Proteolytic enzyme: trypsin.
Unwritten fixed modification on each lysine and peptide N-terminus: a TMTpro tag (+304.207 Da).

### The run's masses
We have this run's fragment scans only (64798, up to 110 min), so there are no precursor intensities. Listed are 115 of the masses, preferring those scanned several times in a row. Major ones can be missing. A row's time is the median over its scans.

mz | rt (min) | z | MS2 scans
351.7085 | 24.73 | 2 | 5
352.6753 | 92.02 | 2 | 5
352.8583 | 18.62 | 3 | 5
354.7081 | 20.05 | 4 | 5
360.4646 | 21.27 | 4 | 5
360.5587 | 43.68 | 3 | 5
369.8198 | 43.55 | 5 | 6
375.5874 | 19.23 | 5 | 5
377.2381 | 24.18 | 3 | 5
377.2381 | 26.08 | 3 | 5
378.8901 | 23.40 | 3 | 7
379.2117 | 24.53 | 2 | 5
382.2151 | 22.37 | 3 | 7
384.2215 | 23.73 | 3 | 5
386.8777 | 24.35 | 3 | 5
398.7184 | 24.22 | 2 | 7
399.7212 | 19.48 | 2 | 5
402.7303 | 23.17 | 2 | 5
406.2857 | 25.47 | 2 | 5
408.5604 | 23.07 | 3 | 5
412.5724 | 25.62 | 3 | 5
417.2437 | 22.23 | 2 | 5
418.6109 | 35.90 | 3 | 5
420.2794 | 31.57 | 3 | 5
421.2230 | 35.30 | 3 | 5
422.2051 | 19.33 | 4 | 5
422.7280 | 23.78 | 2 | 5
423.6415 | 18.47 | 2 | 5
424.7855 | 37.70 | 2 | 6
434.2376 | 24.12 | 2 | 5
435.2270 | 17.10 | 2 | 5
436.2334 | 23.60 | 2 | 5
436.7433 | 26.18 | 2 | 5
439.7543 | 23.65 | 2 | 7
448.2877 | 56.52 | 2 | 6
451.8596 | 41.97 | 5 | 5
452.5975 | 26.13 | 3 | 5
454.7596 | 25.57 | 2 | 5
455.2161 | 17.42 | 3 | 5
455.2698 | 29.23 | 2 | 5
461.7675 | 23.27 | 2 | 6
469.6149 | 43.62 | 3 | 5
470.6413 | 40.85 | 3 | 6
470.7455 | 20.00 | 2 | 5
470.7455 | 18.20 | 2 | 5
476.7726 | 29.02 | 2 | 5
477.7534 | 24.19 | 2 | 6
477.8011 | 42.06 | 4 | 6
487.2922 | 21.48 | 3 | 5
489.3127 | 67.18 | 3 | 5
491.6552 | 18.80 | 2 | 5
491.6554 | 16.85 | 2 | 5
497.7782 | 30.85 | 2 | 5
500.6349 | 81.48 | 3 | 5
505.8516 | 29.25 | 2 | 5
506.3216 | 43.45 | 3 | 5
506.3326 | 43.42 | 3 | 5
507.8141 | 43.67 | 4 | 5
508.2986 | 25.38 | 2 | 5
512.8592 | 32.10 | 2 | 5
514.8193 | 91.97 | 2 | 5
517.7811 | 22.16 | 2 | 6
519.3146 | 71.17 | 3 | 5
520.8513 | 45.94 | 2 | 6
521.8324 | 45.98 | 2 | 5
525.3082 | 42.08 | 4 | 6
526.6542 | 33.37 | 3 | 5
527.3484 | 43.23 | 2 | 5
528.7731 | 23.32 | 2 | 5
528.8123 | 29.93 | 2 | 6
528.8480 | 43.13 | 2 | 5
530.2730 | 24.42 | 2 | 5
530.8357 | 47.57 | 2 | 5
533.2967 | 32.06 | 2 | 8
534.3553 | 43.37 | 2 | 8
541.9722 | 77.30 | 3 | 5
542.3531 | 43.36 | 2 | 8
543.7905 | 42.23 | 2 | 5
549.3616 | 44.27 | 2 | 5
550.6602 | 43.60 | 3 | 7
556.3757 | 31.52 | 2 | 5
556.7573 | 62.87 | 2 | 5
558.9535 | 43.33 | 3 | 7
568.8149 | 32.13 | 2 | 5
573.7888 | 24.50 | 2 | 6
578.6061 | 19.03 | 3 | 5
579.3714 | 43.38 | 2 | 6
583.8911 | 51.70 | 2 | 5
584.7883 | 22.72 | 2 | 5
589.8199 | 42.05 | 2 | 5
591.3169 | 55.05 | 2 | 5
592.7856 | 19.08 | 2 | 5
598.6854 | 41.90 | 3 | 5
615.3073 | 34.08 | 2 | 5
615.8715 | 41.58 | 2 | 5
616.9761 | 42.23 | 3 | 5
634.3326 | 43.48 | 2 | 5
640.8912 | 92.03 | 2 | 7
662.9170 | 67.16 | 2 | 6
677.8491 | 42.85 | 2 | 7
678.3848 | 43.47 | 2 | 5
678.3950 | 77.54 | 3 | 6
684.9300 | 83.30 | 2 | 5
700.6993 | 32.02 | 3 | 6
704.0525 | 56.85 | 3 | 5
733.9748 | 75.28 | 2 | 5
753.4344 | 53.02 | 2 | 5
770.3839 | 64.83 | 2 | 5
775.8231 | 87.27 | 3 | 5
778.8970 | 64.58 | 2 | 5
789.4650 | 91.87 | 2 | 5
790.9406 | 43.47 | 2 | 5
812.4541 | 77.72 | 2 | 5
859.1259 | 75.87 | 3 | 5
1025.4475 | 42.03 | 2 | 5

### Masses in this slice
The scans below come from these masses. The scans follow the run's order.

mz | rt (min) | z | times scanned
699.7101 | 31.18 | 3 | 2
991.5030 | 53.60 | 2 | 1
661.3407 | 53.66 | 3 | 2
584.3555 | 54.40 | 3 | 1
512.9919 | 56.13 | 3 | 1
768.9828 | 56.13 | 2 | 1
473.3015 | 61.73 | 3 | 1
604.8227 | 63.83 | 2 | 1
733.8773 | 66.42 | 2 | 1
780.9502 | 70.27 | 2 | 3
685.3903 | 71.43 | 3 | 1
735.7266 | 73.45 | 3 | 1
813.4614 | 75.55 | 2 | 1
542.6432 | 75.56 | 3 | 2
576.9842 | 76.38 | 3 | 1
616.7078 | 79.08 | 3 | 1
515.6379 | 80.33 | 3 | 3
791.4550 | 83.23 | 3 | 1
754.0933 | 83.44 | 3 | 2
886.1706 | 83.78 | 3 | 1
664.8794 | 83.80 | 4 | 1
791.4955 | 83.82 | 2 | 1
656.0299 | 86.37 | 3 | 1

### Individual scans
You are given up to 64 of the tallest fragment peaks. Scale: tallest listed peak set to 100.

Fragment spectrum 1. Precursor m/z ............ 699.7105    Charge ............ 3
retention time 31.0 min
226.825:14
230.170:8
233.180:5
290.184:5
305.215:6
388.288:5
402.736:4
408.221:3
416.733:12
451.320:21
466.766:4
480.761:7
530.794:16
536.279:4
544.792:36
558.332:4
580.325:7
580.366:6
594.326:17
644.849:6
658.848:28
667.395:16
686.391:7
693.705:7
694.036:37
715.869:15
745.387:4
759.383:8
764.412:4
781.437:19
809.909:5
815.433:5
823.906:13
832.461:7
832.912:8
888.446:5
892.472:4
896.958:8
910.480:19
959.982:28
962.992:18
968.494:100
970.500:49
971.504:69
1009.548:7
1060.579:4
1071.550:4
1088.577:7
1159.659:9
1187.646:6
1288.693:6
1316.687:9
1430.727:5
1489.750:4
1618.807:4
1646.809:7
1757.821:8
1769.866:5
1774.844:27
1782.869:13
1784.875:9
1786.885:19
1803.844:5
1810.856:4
Peak annotations:
* 451.32 = y1
* 580.37 = y2
* 667.40 = y3
* 781.44 = y4
* 910.48 = y5
* 1009.55 = y6
* 832.46 = b4
* 416.73 = b4^2
* 480.76 = b5^2
* 1088.58 = b6
* 544.79 = b6^2
* 1187.65 = b7
* 594.33 = b7^2
* 1316.69 = b8
* 658.85 = b8^2
* 1430.73 = b9
* 715.87 = b9^2
* 759.38 = b10^2
* 1646.81 = b11
* 823.91 = b11^2
* 764.41 = y4-NH3
* 892.47 = y5-H2O
* 558.33 = b2-NH3
* 686.39 = b3-NH3
* 815.43 = b4-NH3
* 408.22 = b4-NH3^2
* 1071.55 = b6-NH3
* 536.28 = b6-NH3^2
* 1060.58 = a6
* 1288.69 = a8
* 1618.81 = a11
* 693.71 = precursor-H2O^3
* 694.04 = precursor-NH3^3
* 305.22 = cleaved tag
Assignment: NRQEQQVENSEK
Conf.: confident

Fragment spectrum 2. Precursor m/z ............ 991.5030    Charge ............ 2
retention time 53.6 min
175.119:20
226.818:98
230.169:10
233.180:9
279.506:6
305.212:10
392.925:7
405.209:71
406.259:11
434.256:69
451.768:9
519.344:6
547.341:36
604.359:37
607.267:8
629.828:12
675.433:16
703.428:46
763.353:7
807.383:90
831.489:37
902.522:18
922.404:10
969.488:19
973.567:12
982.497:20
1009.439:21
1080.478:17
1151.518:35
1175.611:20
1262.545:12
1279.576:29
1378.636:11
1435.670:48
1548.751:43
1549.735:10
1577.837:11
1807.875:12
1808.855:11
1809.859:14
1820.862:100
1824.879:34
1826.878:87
Peak annotations:
* 175.12 = y1
* 405.21 = y3
* 607.27 = y5
* 807.38 = y7
* 922.40 = y8
* 1009.44 = y9
* 1080.48 = y10
* 1151.52 = y11
* 1279.58 = y12
* 1378.64 = y13
* 1435.67 = y14
* 1548.75 = y15
* 434.26 = b1
* 547.34 = b2
* 604.36 = b3
* 703.43 = b4
* 831.49 = b5
* 902.52 = b6
* 973.57 = b7
* 1175.61 = b9
* 1807.88 = b15
* 1262.55 = y12-NH3
* 406.26 = a1
* 519.34 = a2
* 675.43 = a4
* 982.50 = precursor-H2O^2
* 305.21 = cleaved tag
Assignment: ELGVQAASDTVSDTER
Conf.: confident

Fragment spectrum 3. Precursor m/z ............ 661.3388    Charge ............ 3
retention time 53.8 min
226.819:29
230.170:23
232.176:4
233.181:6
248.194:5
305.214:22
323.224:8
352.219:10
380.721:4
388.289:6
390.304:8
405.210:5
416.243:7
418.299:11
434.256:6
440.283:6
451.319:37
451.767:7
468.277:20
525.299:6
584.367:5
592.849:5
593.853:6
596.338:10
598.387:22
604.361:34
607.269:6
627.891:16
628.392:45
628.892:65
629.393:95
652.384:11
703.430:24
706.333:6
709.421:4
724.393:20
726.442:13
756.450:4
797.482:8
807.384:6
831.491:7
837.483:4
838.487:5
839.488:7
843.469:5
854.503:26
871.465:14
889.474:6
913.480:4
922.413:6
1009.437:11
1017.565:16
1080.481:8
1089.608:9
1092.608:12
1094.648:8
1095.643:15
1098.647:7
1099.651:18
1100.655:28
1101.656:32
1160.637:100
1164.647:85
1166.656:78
The same neutral mass as scan 2, at another charge and at about the same time. Recurring here: that scan's b4, b5, y3, y5, y7, y8, y9 and y10.
Peak annotations:
* 405.21 = y3
* 607.27 = y5
* 706.33 = y6
* 807.38 = y7
* 922.41 = y8
* 1009.44 = y9
* 1080.48 = y10
* 434.26 = b1
* 604.36 = b3
* 703.43 = b4
* 831.49 = b5
* 305.21 = cleaved tag
Assignment: ELGVQAASDTVSDTER
Conf.: fairly confident

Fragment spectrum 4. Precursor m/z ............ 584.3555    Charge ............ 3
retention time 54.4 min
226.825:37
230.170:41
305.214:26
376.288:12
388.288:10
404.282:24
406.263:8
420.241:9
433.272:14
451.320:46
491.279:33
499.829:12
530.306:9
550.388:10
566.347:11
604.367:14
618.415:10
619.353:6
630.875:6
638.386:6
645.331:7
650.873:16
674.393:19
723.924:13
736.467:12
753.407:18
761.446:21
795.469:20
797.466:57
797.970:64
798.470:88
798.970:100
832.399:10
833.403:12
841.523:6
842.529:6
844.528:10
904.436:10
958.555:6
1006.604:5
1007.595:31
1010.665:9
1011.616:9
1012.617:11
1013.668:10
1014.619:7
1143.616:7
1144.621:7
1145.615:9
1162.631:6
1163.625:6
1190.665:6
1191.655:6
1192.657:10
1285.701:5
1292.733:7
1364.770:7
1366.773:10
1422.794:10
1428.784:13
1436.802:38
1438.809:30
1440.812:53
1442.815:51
Peak annotations:
* 451.32 = y1
* 566.35 = y2
* 499.83 = y3^2
* 630.88 = y5^2
* 674.39 = y6^2
* 404.28 = b1
* 638.39 = b3
* 753.41 = b4
* 650.87 = b6^2
* 376.29 = a1
* 305.21 = cleaved tag
Assignment: VSFDKDK
Conf.: fairly confident

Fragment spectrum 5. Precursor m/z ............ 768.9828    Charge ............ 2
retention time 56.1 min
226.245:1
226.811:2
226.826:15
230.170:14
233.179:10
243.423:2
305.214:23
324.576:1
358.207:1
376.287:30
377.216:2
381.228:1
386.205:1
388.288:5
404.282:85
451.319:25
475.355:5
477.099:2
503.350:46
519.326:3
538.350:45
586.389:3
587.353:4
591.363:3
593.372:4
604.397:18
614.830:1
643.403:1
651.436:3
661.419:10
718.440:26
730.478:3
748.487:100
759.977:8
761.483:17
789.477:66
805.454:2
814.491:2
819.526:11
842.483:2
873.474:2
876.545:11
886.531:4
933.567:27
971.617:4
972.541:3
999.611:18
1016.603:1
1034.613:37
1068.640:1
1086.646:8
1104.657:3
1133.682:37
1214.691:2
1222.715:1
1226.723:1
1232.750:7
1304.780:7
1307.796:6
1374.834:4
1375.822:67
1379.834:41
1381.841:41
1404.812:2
Peak annotations:
* 451.32 = y1
* 538.35 = y2
* 651.44 = y3
* 748.49 = y4
* 819.53 = y5
* 876.55 = y6
* 933.57 = y7
* 1034.61 = y8
* 1133.68 = y9
* 404.28 = b1
* 503.35 = b2
* 604.40 = b3
* 661.42 = b4
* 718.44 = b5
* 789.48 = b6
* 886.53 = b7
* 999.61 = b8
* 1086.65 = b9
* 730.48 = y4-H2O
* 1016.60 = y8-H2O
* 586.39 = b3-H2O
* 643.40 = b4-H2O
* 1068.64 = b9-H2O
* 376.29 = a1
* 475.36 = a2
* 761.48 = a6
* 971.62 = a8
* 759.98 = precursor-H2O^2
* 305.21 = cleaved tag
Assignment: VVTGGAPISK
Conf.: confident

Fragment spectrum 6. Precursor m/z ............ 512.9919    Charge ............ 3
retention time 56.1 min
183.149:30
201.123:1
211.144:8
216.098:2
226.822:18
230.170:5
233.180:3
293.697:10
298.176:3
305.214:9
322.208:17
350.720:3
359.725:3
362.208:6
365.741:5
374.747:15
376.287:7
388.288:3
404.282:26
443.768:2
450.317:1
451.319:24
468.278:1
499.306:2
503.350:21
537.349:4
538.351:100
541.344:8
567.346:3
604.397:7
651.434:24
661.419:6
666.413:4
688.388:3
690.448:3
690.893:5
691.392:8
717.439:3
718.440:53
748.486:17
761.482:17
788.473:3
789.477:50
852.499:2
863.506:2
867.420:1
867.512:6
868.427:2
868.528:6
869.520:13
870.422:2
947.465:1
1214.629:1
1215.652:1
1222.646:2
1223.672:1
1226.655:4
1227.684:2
Same neutral mass as scan 5, at another charge and at about the same time. Shared peaks include scan 5's b3, b4, b5, b6, y1, y2, y3 and y4.
Peak annotations:
* 451.32 = y1
* 538.35 = y2
* 651.43 = y3
* 748.49 = y4
* 374.75 = y4^2
* 567.35 = y9^2
* 404.28 = b1
* 503.35 = b2
* 604.40 = b3
* 661.42 = b4
* 718.44 = b5
* 789.48 = b6
* 365.74 = y4-H2O^2
* 376.29 = a1
* 690.45 = a5
* 761.48 = a6
* 183.15 = int PI-CO
* 201.12 = int VT
* 211.14 = int PI
* 216.10 = int TGG
* 298.18 = int PIS
* 305.21 = cleaved tag
Assignment: VVTGGAPISK
Conf.: confident

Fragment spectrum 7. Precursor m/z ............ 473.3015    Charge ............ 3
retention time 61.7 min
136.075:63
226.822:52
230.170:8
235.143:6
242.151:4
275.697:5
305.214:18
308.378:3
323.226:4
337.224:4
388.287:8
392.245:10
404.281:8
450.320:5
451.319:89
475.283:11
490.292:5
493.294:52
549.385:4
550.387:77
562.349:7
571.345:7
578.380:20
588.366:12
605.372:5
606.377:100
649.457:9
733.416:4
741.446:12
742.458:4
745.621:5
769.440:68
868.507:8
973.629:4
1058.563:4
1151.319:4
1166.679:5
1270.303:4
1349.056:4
Peak annotations:
* 451.32 = y1
* 550.39 = y2
* 275.70 = y2^2
* 649.46 = y3
* 392.25 = b1
* 493.29 = b2
* 606.38 = b3
* 769.44 = b4
* 868.51 = b5
* 475.28 = b2-H2O
* 588.37 = b3-H2O
* 578.38 = a3
* 741.45 = a4
* 136.08 = Y immonium
* 305.21 = cleaved tag
Assignment: STIYVVK
Conf.: confident

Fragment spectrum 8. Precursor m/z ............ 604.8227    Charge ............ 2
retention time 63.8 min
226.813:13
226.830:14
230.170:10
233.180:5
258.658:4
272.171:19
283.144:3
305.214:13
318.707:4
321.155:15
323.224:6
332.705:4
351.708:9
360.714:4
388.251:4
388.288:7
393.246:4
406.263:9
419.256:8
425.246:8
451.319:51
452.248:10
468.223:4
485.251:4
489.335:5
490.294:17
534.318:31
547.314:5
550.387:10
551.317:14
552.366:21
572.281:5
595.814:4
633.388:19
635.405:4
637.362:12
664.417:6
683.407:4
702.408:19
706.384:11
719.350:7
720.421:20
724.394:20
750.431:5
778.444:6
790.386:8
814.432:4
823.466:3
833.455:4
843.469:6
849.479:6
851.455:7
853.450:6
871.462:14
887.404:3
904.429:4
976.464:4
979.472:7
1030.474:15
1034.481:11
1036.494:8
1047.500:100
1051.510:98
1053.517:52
Peak annotations:
* 485.25 = y3
* 572.28 = y4
* 719.35 = y5
* 790.39 = y6
* 419.26 = b1
* 490.29 = b2
* 637.36 = b3
* 724.39 = b4
* 871.46 = b5
* 321.16 = y2-NH3
* 468.22 = y3-NH3
* 706.38 = b4-H2O
* 853.45 = b5-H2O
* 843.47 = a5
* 595.81 = precursor-H2O^2
* 305.21 = cleaved tag
Assignment: NAFSFYR
Conf.: confident
Further peaks fit a co-eluting peptide: TQVSMFDM[+15.9949]TK (3+, m/z 604.66): y1 451.32, b2 534.32, y2 552.37, b3 633.39, b4 720.42, y4 814.43, b5 851.46

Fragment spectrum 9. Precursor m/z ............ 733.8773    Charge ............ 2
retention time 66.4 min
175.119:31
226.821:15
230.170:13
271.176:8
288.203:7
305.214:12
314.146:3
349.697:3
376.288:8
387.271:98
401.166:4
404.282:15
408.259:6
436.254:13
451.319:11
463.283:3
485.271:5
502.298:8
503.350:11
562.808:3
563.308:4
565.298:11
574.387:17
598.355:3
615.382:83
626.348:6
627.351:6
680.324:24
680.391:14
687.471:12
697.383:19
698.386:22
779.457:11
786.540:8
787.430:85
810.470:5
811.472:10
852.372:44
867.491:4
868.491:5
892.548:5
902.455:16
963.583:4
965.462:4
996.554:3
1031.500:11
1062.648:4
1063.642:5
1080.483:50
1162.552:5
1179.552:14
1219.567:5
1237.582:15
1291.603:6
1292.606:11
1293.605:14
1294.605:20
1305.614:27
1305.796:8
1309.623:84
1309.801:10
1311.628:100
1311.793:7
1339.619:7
Peak annotations:
* 175.12 = y1
* 288.20 = y2
* 387.27 = y3
* 502.30 = y4
* 615.38 = y5
* 787.43 = y7
* 902.46 = y8
* 1031.50 = y9
* 436.25 = b1
* 565.30 = b2
* 680.32 = b3
* 852.37 = b5
* 965.46 = b6
* 1080.48 = b7
* 1179.55 = b8
* 271.18 = y2-NH3
* 485.27 = y4-NH3
* 598.36 = y5-NH3
* 408.26 = a1
* 401.17 = int DGDL
* 305.21 = cleaved tag
Assignment: MEDGDLDVLR
Conf.: confident
Further peaks fit a co-eluting peptide: VVAIVGGDK (2+, m/z 733.46): y1 451.32, b2 503.35, b3 574.39, y4 680.39, b4 687.47, y5 779.46, b5 786.54, y7 963.58, y8 1062.65

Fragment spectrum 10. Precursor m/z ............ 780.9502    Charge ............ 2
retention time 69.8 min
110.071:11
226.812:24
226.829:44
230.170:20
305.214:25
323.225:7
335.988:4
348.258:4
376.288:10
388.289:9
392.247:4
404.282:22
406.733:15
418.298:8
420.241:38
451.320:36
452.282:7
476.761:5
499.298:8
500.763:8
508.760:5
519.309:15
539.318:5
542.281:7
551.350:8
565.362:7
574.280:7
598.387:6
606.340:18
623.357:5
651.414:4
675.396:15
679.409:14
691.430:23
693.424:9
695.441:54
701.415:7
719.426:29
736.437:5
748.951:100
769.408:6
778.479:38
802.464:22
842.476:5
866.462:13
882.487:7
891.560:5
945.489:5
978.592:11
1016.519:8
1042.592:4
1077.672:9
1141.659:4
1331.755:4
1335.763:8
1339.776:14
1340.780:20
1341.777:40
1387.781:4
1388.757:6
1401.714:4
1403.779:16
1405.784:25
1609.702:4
Peak annotations:
* 451.32 = y1
* 598.39 = y2
* 695.44 = y3
* 842.48 = y4
* 1042.59 = y6
* 1141.66 = y7
* 420.24 = b1
* 519.31 = b2
* 606.34 = b3
* 719.43 = b4
* 866.46 = b5
* 778.48 = y4-CH4SO
* 891.56 = y5-CH4SO
* 978.59 = y6-CH4SO
* 701.42 = b4-H2O
* 802.46 = b5-CH4SO
* 392.25 = a1
* 691.43 = a4
* 748.95 = precursor-CH4SO^2
* 305.21 = cleaved tag
Assignment: DVSIM[+15.9949]PFK
Conf.: confident

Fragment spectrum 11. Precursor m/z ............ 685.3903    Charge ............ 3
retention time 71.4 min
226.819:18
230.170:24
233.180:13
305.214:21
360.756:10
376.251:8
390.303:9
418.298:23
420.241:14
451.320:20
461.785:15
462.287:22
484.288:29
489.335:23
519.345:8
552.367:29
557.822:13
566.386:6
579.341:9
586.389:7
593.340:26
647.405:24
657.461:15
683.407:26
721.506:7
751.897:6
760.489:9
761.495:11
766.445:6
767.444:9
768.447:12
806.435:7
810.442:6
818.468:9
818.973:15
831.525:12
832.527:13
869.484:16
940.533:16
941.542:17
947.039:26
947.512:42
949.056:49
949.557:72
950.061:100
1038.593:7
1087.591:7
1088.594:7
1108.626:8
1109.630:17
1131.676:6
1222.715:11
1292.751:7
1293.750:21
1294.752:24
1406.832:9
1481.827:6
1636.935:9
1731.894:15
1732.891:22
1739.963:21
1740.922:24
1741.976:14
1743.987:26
Peak annotations:
* 451.32 = y1
* 552.37 = y2
* 683.41 = y3
* 869.48 = y4
* 1087.59 = y6
* 420.24 = b1
* 484.29 = b3^2
* 557.82 = b4^2
* 593.34 = b5^2
* 751.90 = b7^2
* 949.56 = b3-H2O
* 766.45 = int KDFA
* 305.21 = cleaved tag
* 1088.59 = y6 13C
Assignment: DKDFAWMTK
Conf.: confident
Further peaks fit a co-eluting peptide: LTQIAIADSDKLR (3+, m/z 684.75): b2 519.35, b3 647.41, b4 760.49, b5 831.53, y7 1108.63, y9 1292.75

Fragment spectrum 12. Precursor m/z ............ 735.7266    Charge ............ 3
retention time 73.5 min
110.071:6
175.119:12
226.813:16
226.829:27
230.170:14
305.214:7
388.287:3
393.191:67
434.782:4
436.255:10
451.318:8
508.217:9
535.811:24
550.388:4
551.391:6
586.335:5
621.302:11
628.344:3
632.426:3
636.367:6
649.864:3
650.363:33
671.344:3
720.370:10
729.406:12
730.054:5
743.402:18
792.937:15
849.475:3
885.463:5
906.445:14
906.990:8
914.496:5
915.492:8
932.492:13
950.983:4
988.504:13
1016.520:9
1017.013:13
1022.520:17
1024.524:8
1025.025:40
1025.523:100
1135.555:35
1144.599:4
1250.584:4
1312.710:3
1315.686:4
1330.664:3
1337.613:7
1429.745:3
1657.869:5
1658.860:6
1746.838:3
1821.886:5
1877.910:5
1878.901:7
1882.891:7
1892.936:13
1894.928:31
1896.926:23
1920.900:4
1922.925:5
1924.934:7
Peak annotations:
* 175.12 = y1
* 393.19 = y3
* 508.22 = y4
* 621.30 = y5
* 720.37 = y6
* 906.45 = y7
* 1135.56 = y9
* 1250.58 = y10
* 1337.61 = y11
* 885.46 = y12^2
* 436.26 = b1
* 434.78 = b2^2
* 535.81 = b4^2
* 586.34 = b5^2
* 650.36 = b6^2
* 743.40 = b7^2
* 792.94 = b8^2
* 849.48 = b9^2
* 906.99 = b10^2
* 730.05 = precursor-NH3^3
* 305.21 = cleaved tag
Assignment: MKSDTQWVIDSMR
Conf.: confident

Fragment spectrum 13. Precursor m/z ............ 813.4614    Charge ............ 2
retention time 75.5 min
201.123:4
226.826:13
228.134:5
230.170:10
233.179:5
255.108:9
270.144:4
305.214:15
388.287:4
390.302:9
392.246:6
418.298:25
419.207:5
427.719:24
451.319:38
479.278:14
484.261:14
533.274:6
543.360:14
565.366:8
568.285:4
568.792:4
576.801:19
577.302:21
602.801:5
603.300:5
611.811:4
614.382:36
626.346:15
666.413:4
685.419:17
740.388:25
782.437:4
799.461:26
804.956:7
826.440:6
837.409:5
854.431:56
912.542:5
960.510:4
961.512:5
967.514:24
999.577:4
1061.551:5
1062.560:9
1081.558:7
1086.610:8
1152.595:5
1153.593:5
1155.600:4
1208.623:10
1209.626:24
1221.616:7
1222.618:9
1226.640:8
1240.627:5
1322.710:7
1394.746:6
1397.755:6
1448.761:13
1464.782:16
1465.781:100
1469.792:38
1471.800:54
Peak annotations:
* 543.36 = y5
* 960.51 = y9
* 1061.55 = y10
* 1208.62 = y11
* 418.30 = b1
* 565.37 = b2
* 666.41 = b3
* 390.30 = a1
* 804.96 = precursor-NH3^2
* 305.21 = cleaved tag
* 961.51 = y9 13C
Assignment: LFTSNSEAAILR
Conf.: fairly confident
Further peaks fit a co-eluting peptide: SSFNNINASISSINAYK (3+, m/z 813.44): y1 451.32, b2 479.28, y2 614.38, b3 626.35, y3 685.42, b4 740.39, y4 799.46, b5 854.43, y5 912.54, b6 967.51, y6 999.58, b7 1081.56, y7 1086.61, b8 1152.60, y11 1471.80

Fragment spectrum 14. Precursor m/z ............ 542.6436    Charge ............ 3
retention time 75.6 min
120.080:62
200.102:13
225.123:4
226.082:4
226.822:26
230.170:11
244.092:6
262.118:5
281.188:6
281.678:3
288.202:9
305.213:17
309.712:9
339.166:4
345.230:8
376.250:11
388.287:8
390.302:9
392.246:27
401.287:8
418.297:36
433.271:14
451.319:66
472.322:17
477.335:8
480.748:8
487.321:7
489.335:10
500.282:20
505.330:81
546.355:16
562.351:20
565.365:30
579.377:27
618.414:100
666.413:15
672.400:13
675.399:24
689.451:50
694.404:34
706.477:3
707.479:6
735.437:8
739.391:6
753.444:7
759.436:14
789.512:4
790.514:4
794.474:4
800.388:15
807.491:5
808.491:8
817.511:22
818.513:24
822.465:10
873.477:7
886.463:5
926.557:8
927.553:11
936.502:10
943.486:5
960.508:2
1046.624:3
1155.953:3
The same neutral mass as scan 13, in a different charge state and at about the same time. Shared peaks include scan 13's b1, b2, b3 and y9.
Peak annotations:
* 288.20 = y2
* 401.29 = y3
* 472.32 = y4
* 672.40 = y6
* 759.44 = y7
* 873.48 = y8
* 960.51 = y9
* 418.30 = b1
* 565.37 = b2
* 666.41 = b3
* 753.44 = b4
* 943.49 = y9-NH3
* 735.44 = b4-H2O
* 936.50 = b6-H2O
* 390.30 = a1
* 120.08 = F immonium
* 305.21 = cleaved tag
Assignment: LFTSNSEAAILR
Conf.: confident

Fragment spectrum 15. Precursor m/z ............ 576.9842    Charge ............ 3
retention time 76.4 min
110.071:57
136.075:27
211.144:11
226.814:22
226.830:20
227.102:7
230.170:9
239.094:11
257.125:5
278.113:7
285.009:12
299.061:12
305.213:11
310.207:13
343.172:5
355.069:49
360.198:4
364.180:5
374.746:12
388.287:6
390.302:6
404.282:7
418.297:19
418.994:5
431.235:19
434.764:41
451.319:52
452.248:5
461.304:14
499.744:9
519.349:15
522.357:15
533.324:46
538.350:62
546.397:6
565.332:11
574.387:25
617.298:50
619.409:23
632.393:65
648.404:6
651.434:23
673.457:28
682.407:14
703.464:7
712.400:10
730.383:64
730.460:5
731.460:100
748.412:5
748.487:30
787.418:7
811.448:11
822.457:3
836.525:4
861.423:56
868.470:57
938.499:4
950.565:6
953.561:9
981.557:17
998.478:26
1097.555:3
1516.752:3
Peak annotations:
* 360.20 = y4
* 431.24 = y5
* 617.30 = y7
* 730.38 = y8
* 861.42 = y9
* 998.48 = y10
* 499.74 = y10^2
* 1097.56 = y11
* 418.30 = b1
* 533.32 = b2
* 632.39 = b3
* 731.46 = b4
* 434.76 = b5^2
* 343.17 = y4-NH3
* 981.56 = b6-H2O
* 390.30 = a1
* 703.46 = a4
* 257.13 = int AGGA
* 110.07 = H immonium
* 305.21 = cleaved tag
Assignment: LDVVHMLGEAGGAR
Conf.: confident
Further peaks fit a co-eluting peptide: LTYEGLPLSK (3+, m/z 577.02): y1 451.32, b2 519.35, y2 538.35, y3 651.43, b3 682.41, y4 748.49, b4 811.45, b5 868.47

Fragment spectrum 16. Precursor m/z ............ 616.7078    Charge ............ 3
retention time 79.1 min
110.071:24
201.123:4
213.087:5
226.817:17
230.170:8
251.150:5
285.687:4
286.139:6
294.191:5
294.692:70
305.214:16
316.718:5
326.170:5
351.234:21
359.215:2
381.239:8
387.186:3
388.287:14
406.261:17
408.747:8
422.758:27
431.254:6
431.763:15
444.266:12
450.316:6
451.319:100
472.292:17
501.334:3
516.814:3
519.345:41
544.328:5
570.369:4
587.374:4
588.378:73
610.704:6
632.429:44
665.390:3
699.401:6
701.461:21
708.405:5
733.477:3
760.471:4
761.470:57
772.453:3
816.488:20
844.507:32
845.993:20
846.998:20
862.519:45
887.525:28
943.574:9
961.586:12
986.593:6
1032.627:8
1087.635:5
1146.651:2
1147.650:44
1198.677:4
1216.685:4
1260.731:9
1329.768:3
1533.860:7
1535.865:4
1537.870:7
Peak annotations:
* 451.32 = y1
* 588.38 = y2
* 294.69 = y2^2
* 701.46 = y3
* 351.23 = y3^2
* 816.49 = y4
* 408.75 = y4^2
* 887.53 = y5
* 444.27 = y5^2
* 986.59 = y6
* 1087.64 = y7
* 544.33 = y7^2
* 1216.69 = y8
* 1329.77 = y9
* 665.39 = y9^2
* 406.26 = b1
* 519.35 = b2
* 632.43 = b3
* 761.47 = b4
* 862.52 = b5
* 961.59 = b6
* 1032.63 = b7
* 1147.65 = b8
* 1260.73 = b9
* 699.40 = b10^2
* 570.37 = y2-H2O
* 1198.68 = y8-H2O
* 501.33 = b2-H2O
* 844.51 = b5-H2O
* 943.57 = b6-H2O
* 733.48 = a4
* 610.70 = precursor-H2O^3
* 201.12 = int TV
* 251.15 = int LH
* 286.14 = int VAD
* 387.19 = int TVAD
* 110.07 = H immonium
* 305.21 = cleaved tag
Assignment: TILETVADLHK
Conf.: confident

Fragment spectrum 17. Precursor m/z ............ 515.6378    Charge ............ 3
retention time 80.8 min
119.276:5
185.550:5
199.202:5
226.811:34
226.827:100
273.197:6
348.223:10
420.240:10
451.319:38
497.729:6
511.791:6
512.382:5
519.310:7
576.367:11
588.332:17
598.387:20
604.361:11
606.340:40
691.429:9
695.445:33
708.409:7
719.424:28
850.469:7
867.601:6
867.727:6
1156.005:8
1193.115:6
Relative to scan 10, the neutral mass is about 15.99 Da lighter. The peaks in common include that scan's b1, b2, b3, b4, y1, y2 and y3. Shifted by that mass: that scan's b5 to 850.47.
Peak annotations:
* 451.32 = y1
* 598.39 = y2
* 695.45 = y3
* 348.22 = y3^2
* 420.24 = b1
* 519.31 = b2
* 606.34 = b3
* 719.42 = b4
* 850.47 = b5
* 588.33 = b3-H2O
* 691.43 = a4
Assignment: DVSIMPFK
Conf.: confident

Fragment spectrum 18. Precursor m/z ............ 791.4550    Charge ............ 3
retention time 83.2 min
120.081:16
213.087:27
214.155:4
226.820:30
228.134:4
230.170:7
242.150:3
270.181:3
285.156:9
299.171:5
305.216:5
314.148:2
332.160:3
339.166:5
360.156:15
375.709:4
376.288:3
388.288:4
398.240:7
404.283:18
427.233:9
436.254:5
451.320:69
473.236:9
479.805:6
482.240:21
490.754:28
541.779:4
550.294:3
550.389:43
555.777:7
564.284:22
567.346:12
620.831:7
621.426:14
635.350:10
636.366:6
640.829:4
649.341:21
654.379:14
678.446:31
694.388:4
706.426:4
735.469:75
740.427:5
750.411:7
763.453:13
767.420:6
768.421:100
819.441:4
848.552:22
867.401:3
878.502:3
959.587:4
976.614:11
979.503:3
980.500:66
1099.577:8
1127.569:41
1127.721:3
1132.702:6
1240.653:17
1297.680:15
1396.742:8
Peak annotations:
* 451.32 = y1
* 550.39 = y2
* 621.43 = y3
* 678.45 = y4
* 735.47 = y5
* 848.55 = y6
* 976.61 = y7
* 1132.70 = y9
* 404.28 = b1
* 567.35 = b2
* 654.38 = b3
* 768.42 = b4
* 980.50 = b6
* 1127.57 = b7
* 1240.65 = b8
* 1297.68 = b9
* 1396.74 = b10
* 959.59 = y7-NH3
* 636.37 = b3-H2O
* 750.41 = b4-H2O
* 376.29 = a1
* 740.43 = a4
* 1099.58 = a7
* 213.09 = int PD
* 214.16 = int QL-CO
* 228.13 = int VQ
* 242.15 = int QL
* 270.18 = int IGV
* 285.16 = int GVQ
* 299.17 = int QLG
* 360.16 = int PDF
* 398.24 = int IGVQ
* 473.24 = int PDFI
* 120.08 = F immonium
* 305.22 = cleaved tag
Assignment: VYSNPDFIGVQLGGAVK
Conf.: confident

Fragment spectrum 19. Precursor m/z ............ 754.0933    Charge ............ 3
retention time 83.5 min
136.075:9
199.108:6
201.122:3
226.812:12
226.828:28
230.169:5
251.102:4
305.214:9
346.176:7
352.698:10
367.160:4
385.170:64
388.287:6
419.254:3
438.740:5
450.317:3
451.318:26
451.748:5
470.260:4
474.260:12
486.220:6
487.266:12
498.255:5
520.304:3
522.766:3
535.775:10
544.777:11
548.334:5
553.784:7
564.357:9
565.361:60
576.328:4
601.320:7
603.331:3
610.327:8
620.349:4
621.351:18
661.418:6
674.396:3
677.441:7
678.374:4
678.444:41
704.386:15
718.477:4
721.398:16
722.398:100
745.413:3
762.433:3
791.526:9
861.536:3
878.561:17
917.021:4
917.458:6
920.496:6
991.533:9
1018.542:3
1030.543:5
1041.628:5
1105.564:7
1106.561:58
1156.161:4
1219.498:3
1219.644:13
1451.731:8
Peak annotations:
* 451.32 = y1
* 565.36 = y2
* 678.44 = y3
* 791.53 = y4
* 878.56 = y5
* 1041.63 = y6
* 419.25 = b1
* 520.30 = b2
* 621.35 = b3
* 722.40 = b4
* 920.50 = b6
* 991.53 = b7
* 1106.56 = b8
* 1219.64 = b9
* 548.33 = y2-NH3
* 661.42 = y3-NH3
* 861.54 = y5-NH3
* 704.39 = b4-H2O
* 1451.73 = b11-H2O
* 199.11 = int TP
* 201.12 = int SI
* 251.10 = int YS
* 385.17 = int PTAD
* 498.26 = int PTADL
* 136.08 = Y immonium
* 305.21 = cleaved tag
Assignment: NTTTPTADLYSILNK
Conf.: confident

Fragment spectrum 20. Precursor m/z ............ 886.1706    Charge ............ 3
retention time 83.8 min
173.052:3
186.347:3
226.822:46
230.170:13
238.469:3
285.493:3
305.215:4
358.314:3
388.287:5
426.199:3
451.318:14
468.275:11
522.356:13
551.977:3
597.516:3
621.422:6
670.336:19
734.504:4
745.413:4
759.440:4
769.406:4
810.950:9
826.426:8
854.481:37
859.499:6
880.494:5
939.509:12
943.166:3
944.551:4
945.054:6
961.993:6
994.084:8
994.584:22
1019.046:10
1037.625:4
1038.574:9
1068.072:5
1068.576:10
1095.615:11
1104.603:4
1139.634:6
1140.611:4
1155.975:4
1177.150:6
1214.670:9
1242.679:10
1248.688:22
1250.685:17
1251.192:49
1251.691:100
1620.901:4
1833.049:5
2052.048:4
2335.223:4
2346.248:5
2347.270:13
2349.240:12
Peak annotations:
* 451.32 = y1
* 522.36 = y2
* 621.42 = y3
* 734.50 = y4
* 759.44 = y11^2
* 859.50 = y13^2
* 944.55 = y15^2
* 994.08 = y16^2
* 468.28 = b1
* 670.34 = b3
* 769.41 = b4
* 826.43 = b5
* 939.51 = b6
* 1038.57 = b7
* 1139.63 = b8
* 1620.90 = b12
* 810.95 = b12^2
* 961.99 = b15^2
* 1068.07 = b17^2
* 880.49 = precursor-NH3^3
* 305.22 = cleaved tag
* 945.05 = y15^2 13C
* 1068.58 = b17^2 13C
Assignment: YSDVGLVTPLRDGMNLVAK
Conf.: confident

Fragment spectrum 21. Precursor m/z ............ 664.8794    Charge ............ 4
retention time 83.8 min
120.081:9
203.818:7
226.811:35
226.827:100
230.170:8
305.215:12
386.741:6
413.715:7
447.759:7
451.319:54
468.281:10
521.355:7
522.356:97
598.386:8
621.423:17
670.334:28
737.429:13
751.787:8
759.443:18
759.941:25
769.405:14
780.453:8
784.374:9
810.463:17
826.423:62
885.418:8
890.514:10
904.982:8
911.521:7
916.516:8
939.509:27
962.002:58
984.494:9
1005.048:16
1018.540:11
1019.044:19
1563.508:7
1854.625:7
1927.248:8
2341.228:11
The same neutral mass as scan 20, at another charge and at about the same time. The peaks in common include that scan's b4, b5, b6, b15^2, y1, y2, y3 and y11^2.
Peak annotations:
* 451.32 = y1
* 522.36 = y2
* 621.42 = y3
* 759.44 = y11^2
* 468.28 = b1
* 670.33 = b3
* 769.41 = b4
* 826.42 = b5
* 939.51 = b6
* 904.98 = b14^2
* 962.00 = b15^2
* 1018.54 = b16^2
* 305.22 = cleaved tag
* 759.94 = y11^2 13C
* 1019.04 = b16^2 13C
Assignment: YSDVGLVTPLRDGMNLVAK
Conf.: confident

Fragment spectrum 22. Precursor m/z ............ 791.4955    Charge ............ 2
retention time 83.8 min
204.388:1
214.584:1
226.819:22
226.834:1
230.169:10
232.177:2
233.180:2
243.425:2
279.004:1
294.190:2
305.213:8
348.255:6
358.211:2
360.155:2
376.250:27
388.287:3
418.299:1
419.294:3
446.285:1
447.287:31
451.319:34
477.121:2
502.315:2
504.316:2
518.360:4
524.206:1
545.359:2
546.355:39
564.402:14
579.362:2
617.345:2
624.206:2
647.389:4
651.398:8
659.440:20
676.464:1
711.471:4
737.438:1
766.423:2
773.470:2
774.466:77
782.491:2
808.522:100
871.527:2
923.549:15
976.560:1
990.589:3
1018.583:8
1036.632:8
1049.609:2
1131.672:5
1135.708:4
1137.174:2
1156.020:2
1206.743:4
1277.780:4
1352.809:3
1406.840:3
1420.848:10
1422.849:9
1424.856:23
Peak annotations:
* 451.32 = y1
* 564.40 = y2
* 711.47 = y3
* 808.52 = y4
* 923.55 = y5
* 1036.63 = y6
* 1135.71 = y7
* 1206.74 = y8
* 376.25 = b1
* 447.29 = b2
* 546.36 = b3
* 659.44 = b4
* 774.47 = b5
* 1018.58 = b7
* 1131.67 = b8
* 348.26 = a1
* 419.29 = a2
* 518.36 = a3
* 990.59 = a7
* 782.49 = precursor-H2O^2
* 358.21 = int PFL
* 360.16 = int DPF
* 305.21 = cleaved tag
Assignment: AAVIDPFLK
Conf.: confident

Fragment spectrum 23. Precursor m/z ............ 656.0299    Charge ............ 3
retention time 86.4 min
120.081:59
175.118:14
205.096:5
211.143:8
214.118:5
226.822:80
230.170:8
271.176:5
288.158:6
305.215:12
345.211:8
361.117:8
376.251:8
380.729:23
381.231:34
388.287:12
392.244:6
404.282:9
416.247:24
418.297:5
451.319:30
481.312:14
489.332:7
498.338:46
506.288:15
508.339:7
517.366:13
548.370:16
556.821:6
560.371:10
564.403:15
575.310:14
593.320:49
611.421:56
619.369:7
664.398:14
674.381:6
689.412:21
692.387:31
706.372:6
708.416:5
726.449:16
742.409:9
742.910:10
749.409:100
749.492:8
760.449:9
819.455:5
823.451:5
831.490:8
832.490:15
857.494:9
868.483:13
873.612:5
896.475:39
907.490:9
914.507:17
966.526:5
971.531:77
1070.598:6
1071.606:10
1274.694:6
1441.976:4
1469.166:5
Peak annotations:
* 175.12 = y1
* 498.34 = y4
* 611.42 = y5
* 726.45 = y6
* 857.49 = y7
* 914.51 = y8
* 971.53 = y9
* 1070.60 = y10
* 1274.69 = y12
* 392.24 = b1
* 506.29 = b2
* 593.32 = b3
* 692.39 = b4
* 749.41 = b5
* 896.48 = b6
* 271.18 = y2-NH3
* 481.31 = y4-NH3
* 575.31 = b3-H2O
* 674.38 = b4-H2O
* 868.48 = a6
* 205.10 = int GF
* 211.14 = int IP
* 214.12 = int VGG
* 361.12 = int GGMD
* 120.08 = F immonium
* 305.22 = cleaved tag
Assignment: SNSVGFVGGMDIPLIR
Conf.: confident

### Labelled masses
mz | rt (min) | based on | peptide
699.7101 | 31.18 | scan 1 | NRQEQQVENSEK
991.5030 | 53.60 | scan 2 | ELGVQAASDTVSDTER
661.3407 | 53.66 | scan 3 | ELGVQAASDTVSDTER
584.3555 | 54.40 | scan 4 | VSFDKDK
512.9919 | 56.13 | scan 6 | VVTGGAPISK
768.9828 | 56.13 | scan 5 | VVTGGAPISK
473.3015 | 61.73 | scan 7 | STIYVVK
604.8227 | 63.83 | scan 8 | NAFSFYR
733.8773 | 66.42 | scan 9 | MEDGDLDVLR
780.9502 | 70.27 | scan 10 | DVSIM[+15.9949]PFK
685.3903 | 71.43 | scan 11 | DKDFAWMTK
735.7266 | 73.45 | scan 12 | MKSDTQWVIDSMR
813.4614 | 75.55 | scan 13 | LFTSNSEAAILR
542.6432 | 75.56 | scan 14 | LFTSNSEAAILR
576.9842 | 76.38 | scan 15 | LDVVHMLGEAGGAR
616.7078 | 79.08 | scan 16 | TILETVADLHK
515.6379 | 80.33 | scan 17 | DVSIMPFK
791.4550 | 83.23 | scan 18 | VYSNPDFIGVQLGGAVK
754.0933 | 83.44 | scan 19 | NTTTPTADLYSILNK
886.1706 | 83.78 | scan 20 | YSDVGLVTPLRDGMNLVAK
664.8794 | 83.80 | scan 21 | YSDVGLVTPLRDGMNLVAK
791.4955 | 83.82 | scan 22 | AAVIDPFLK
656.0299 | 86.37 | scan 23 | SNSVGFVGGMDIPLIR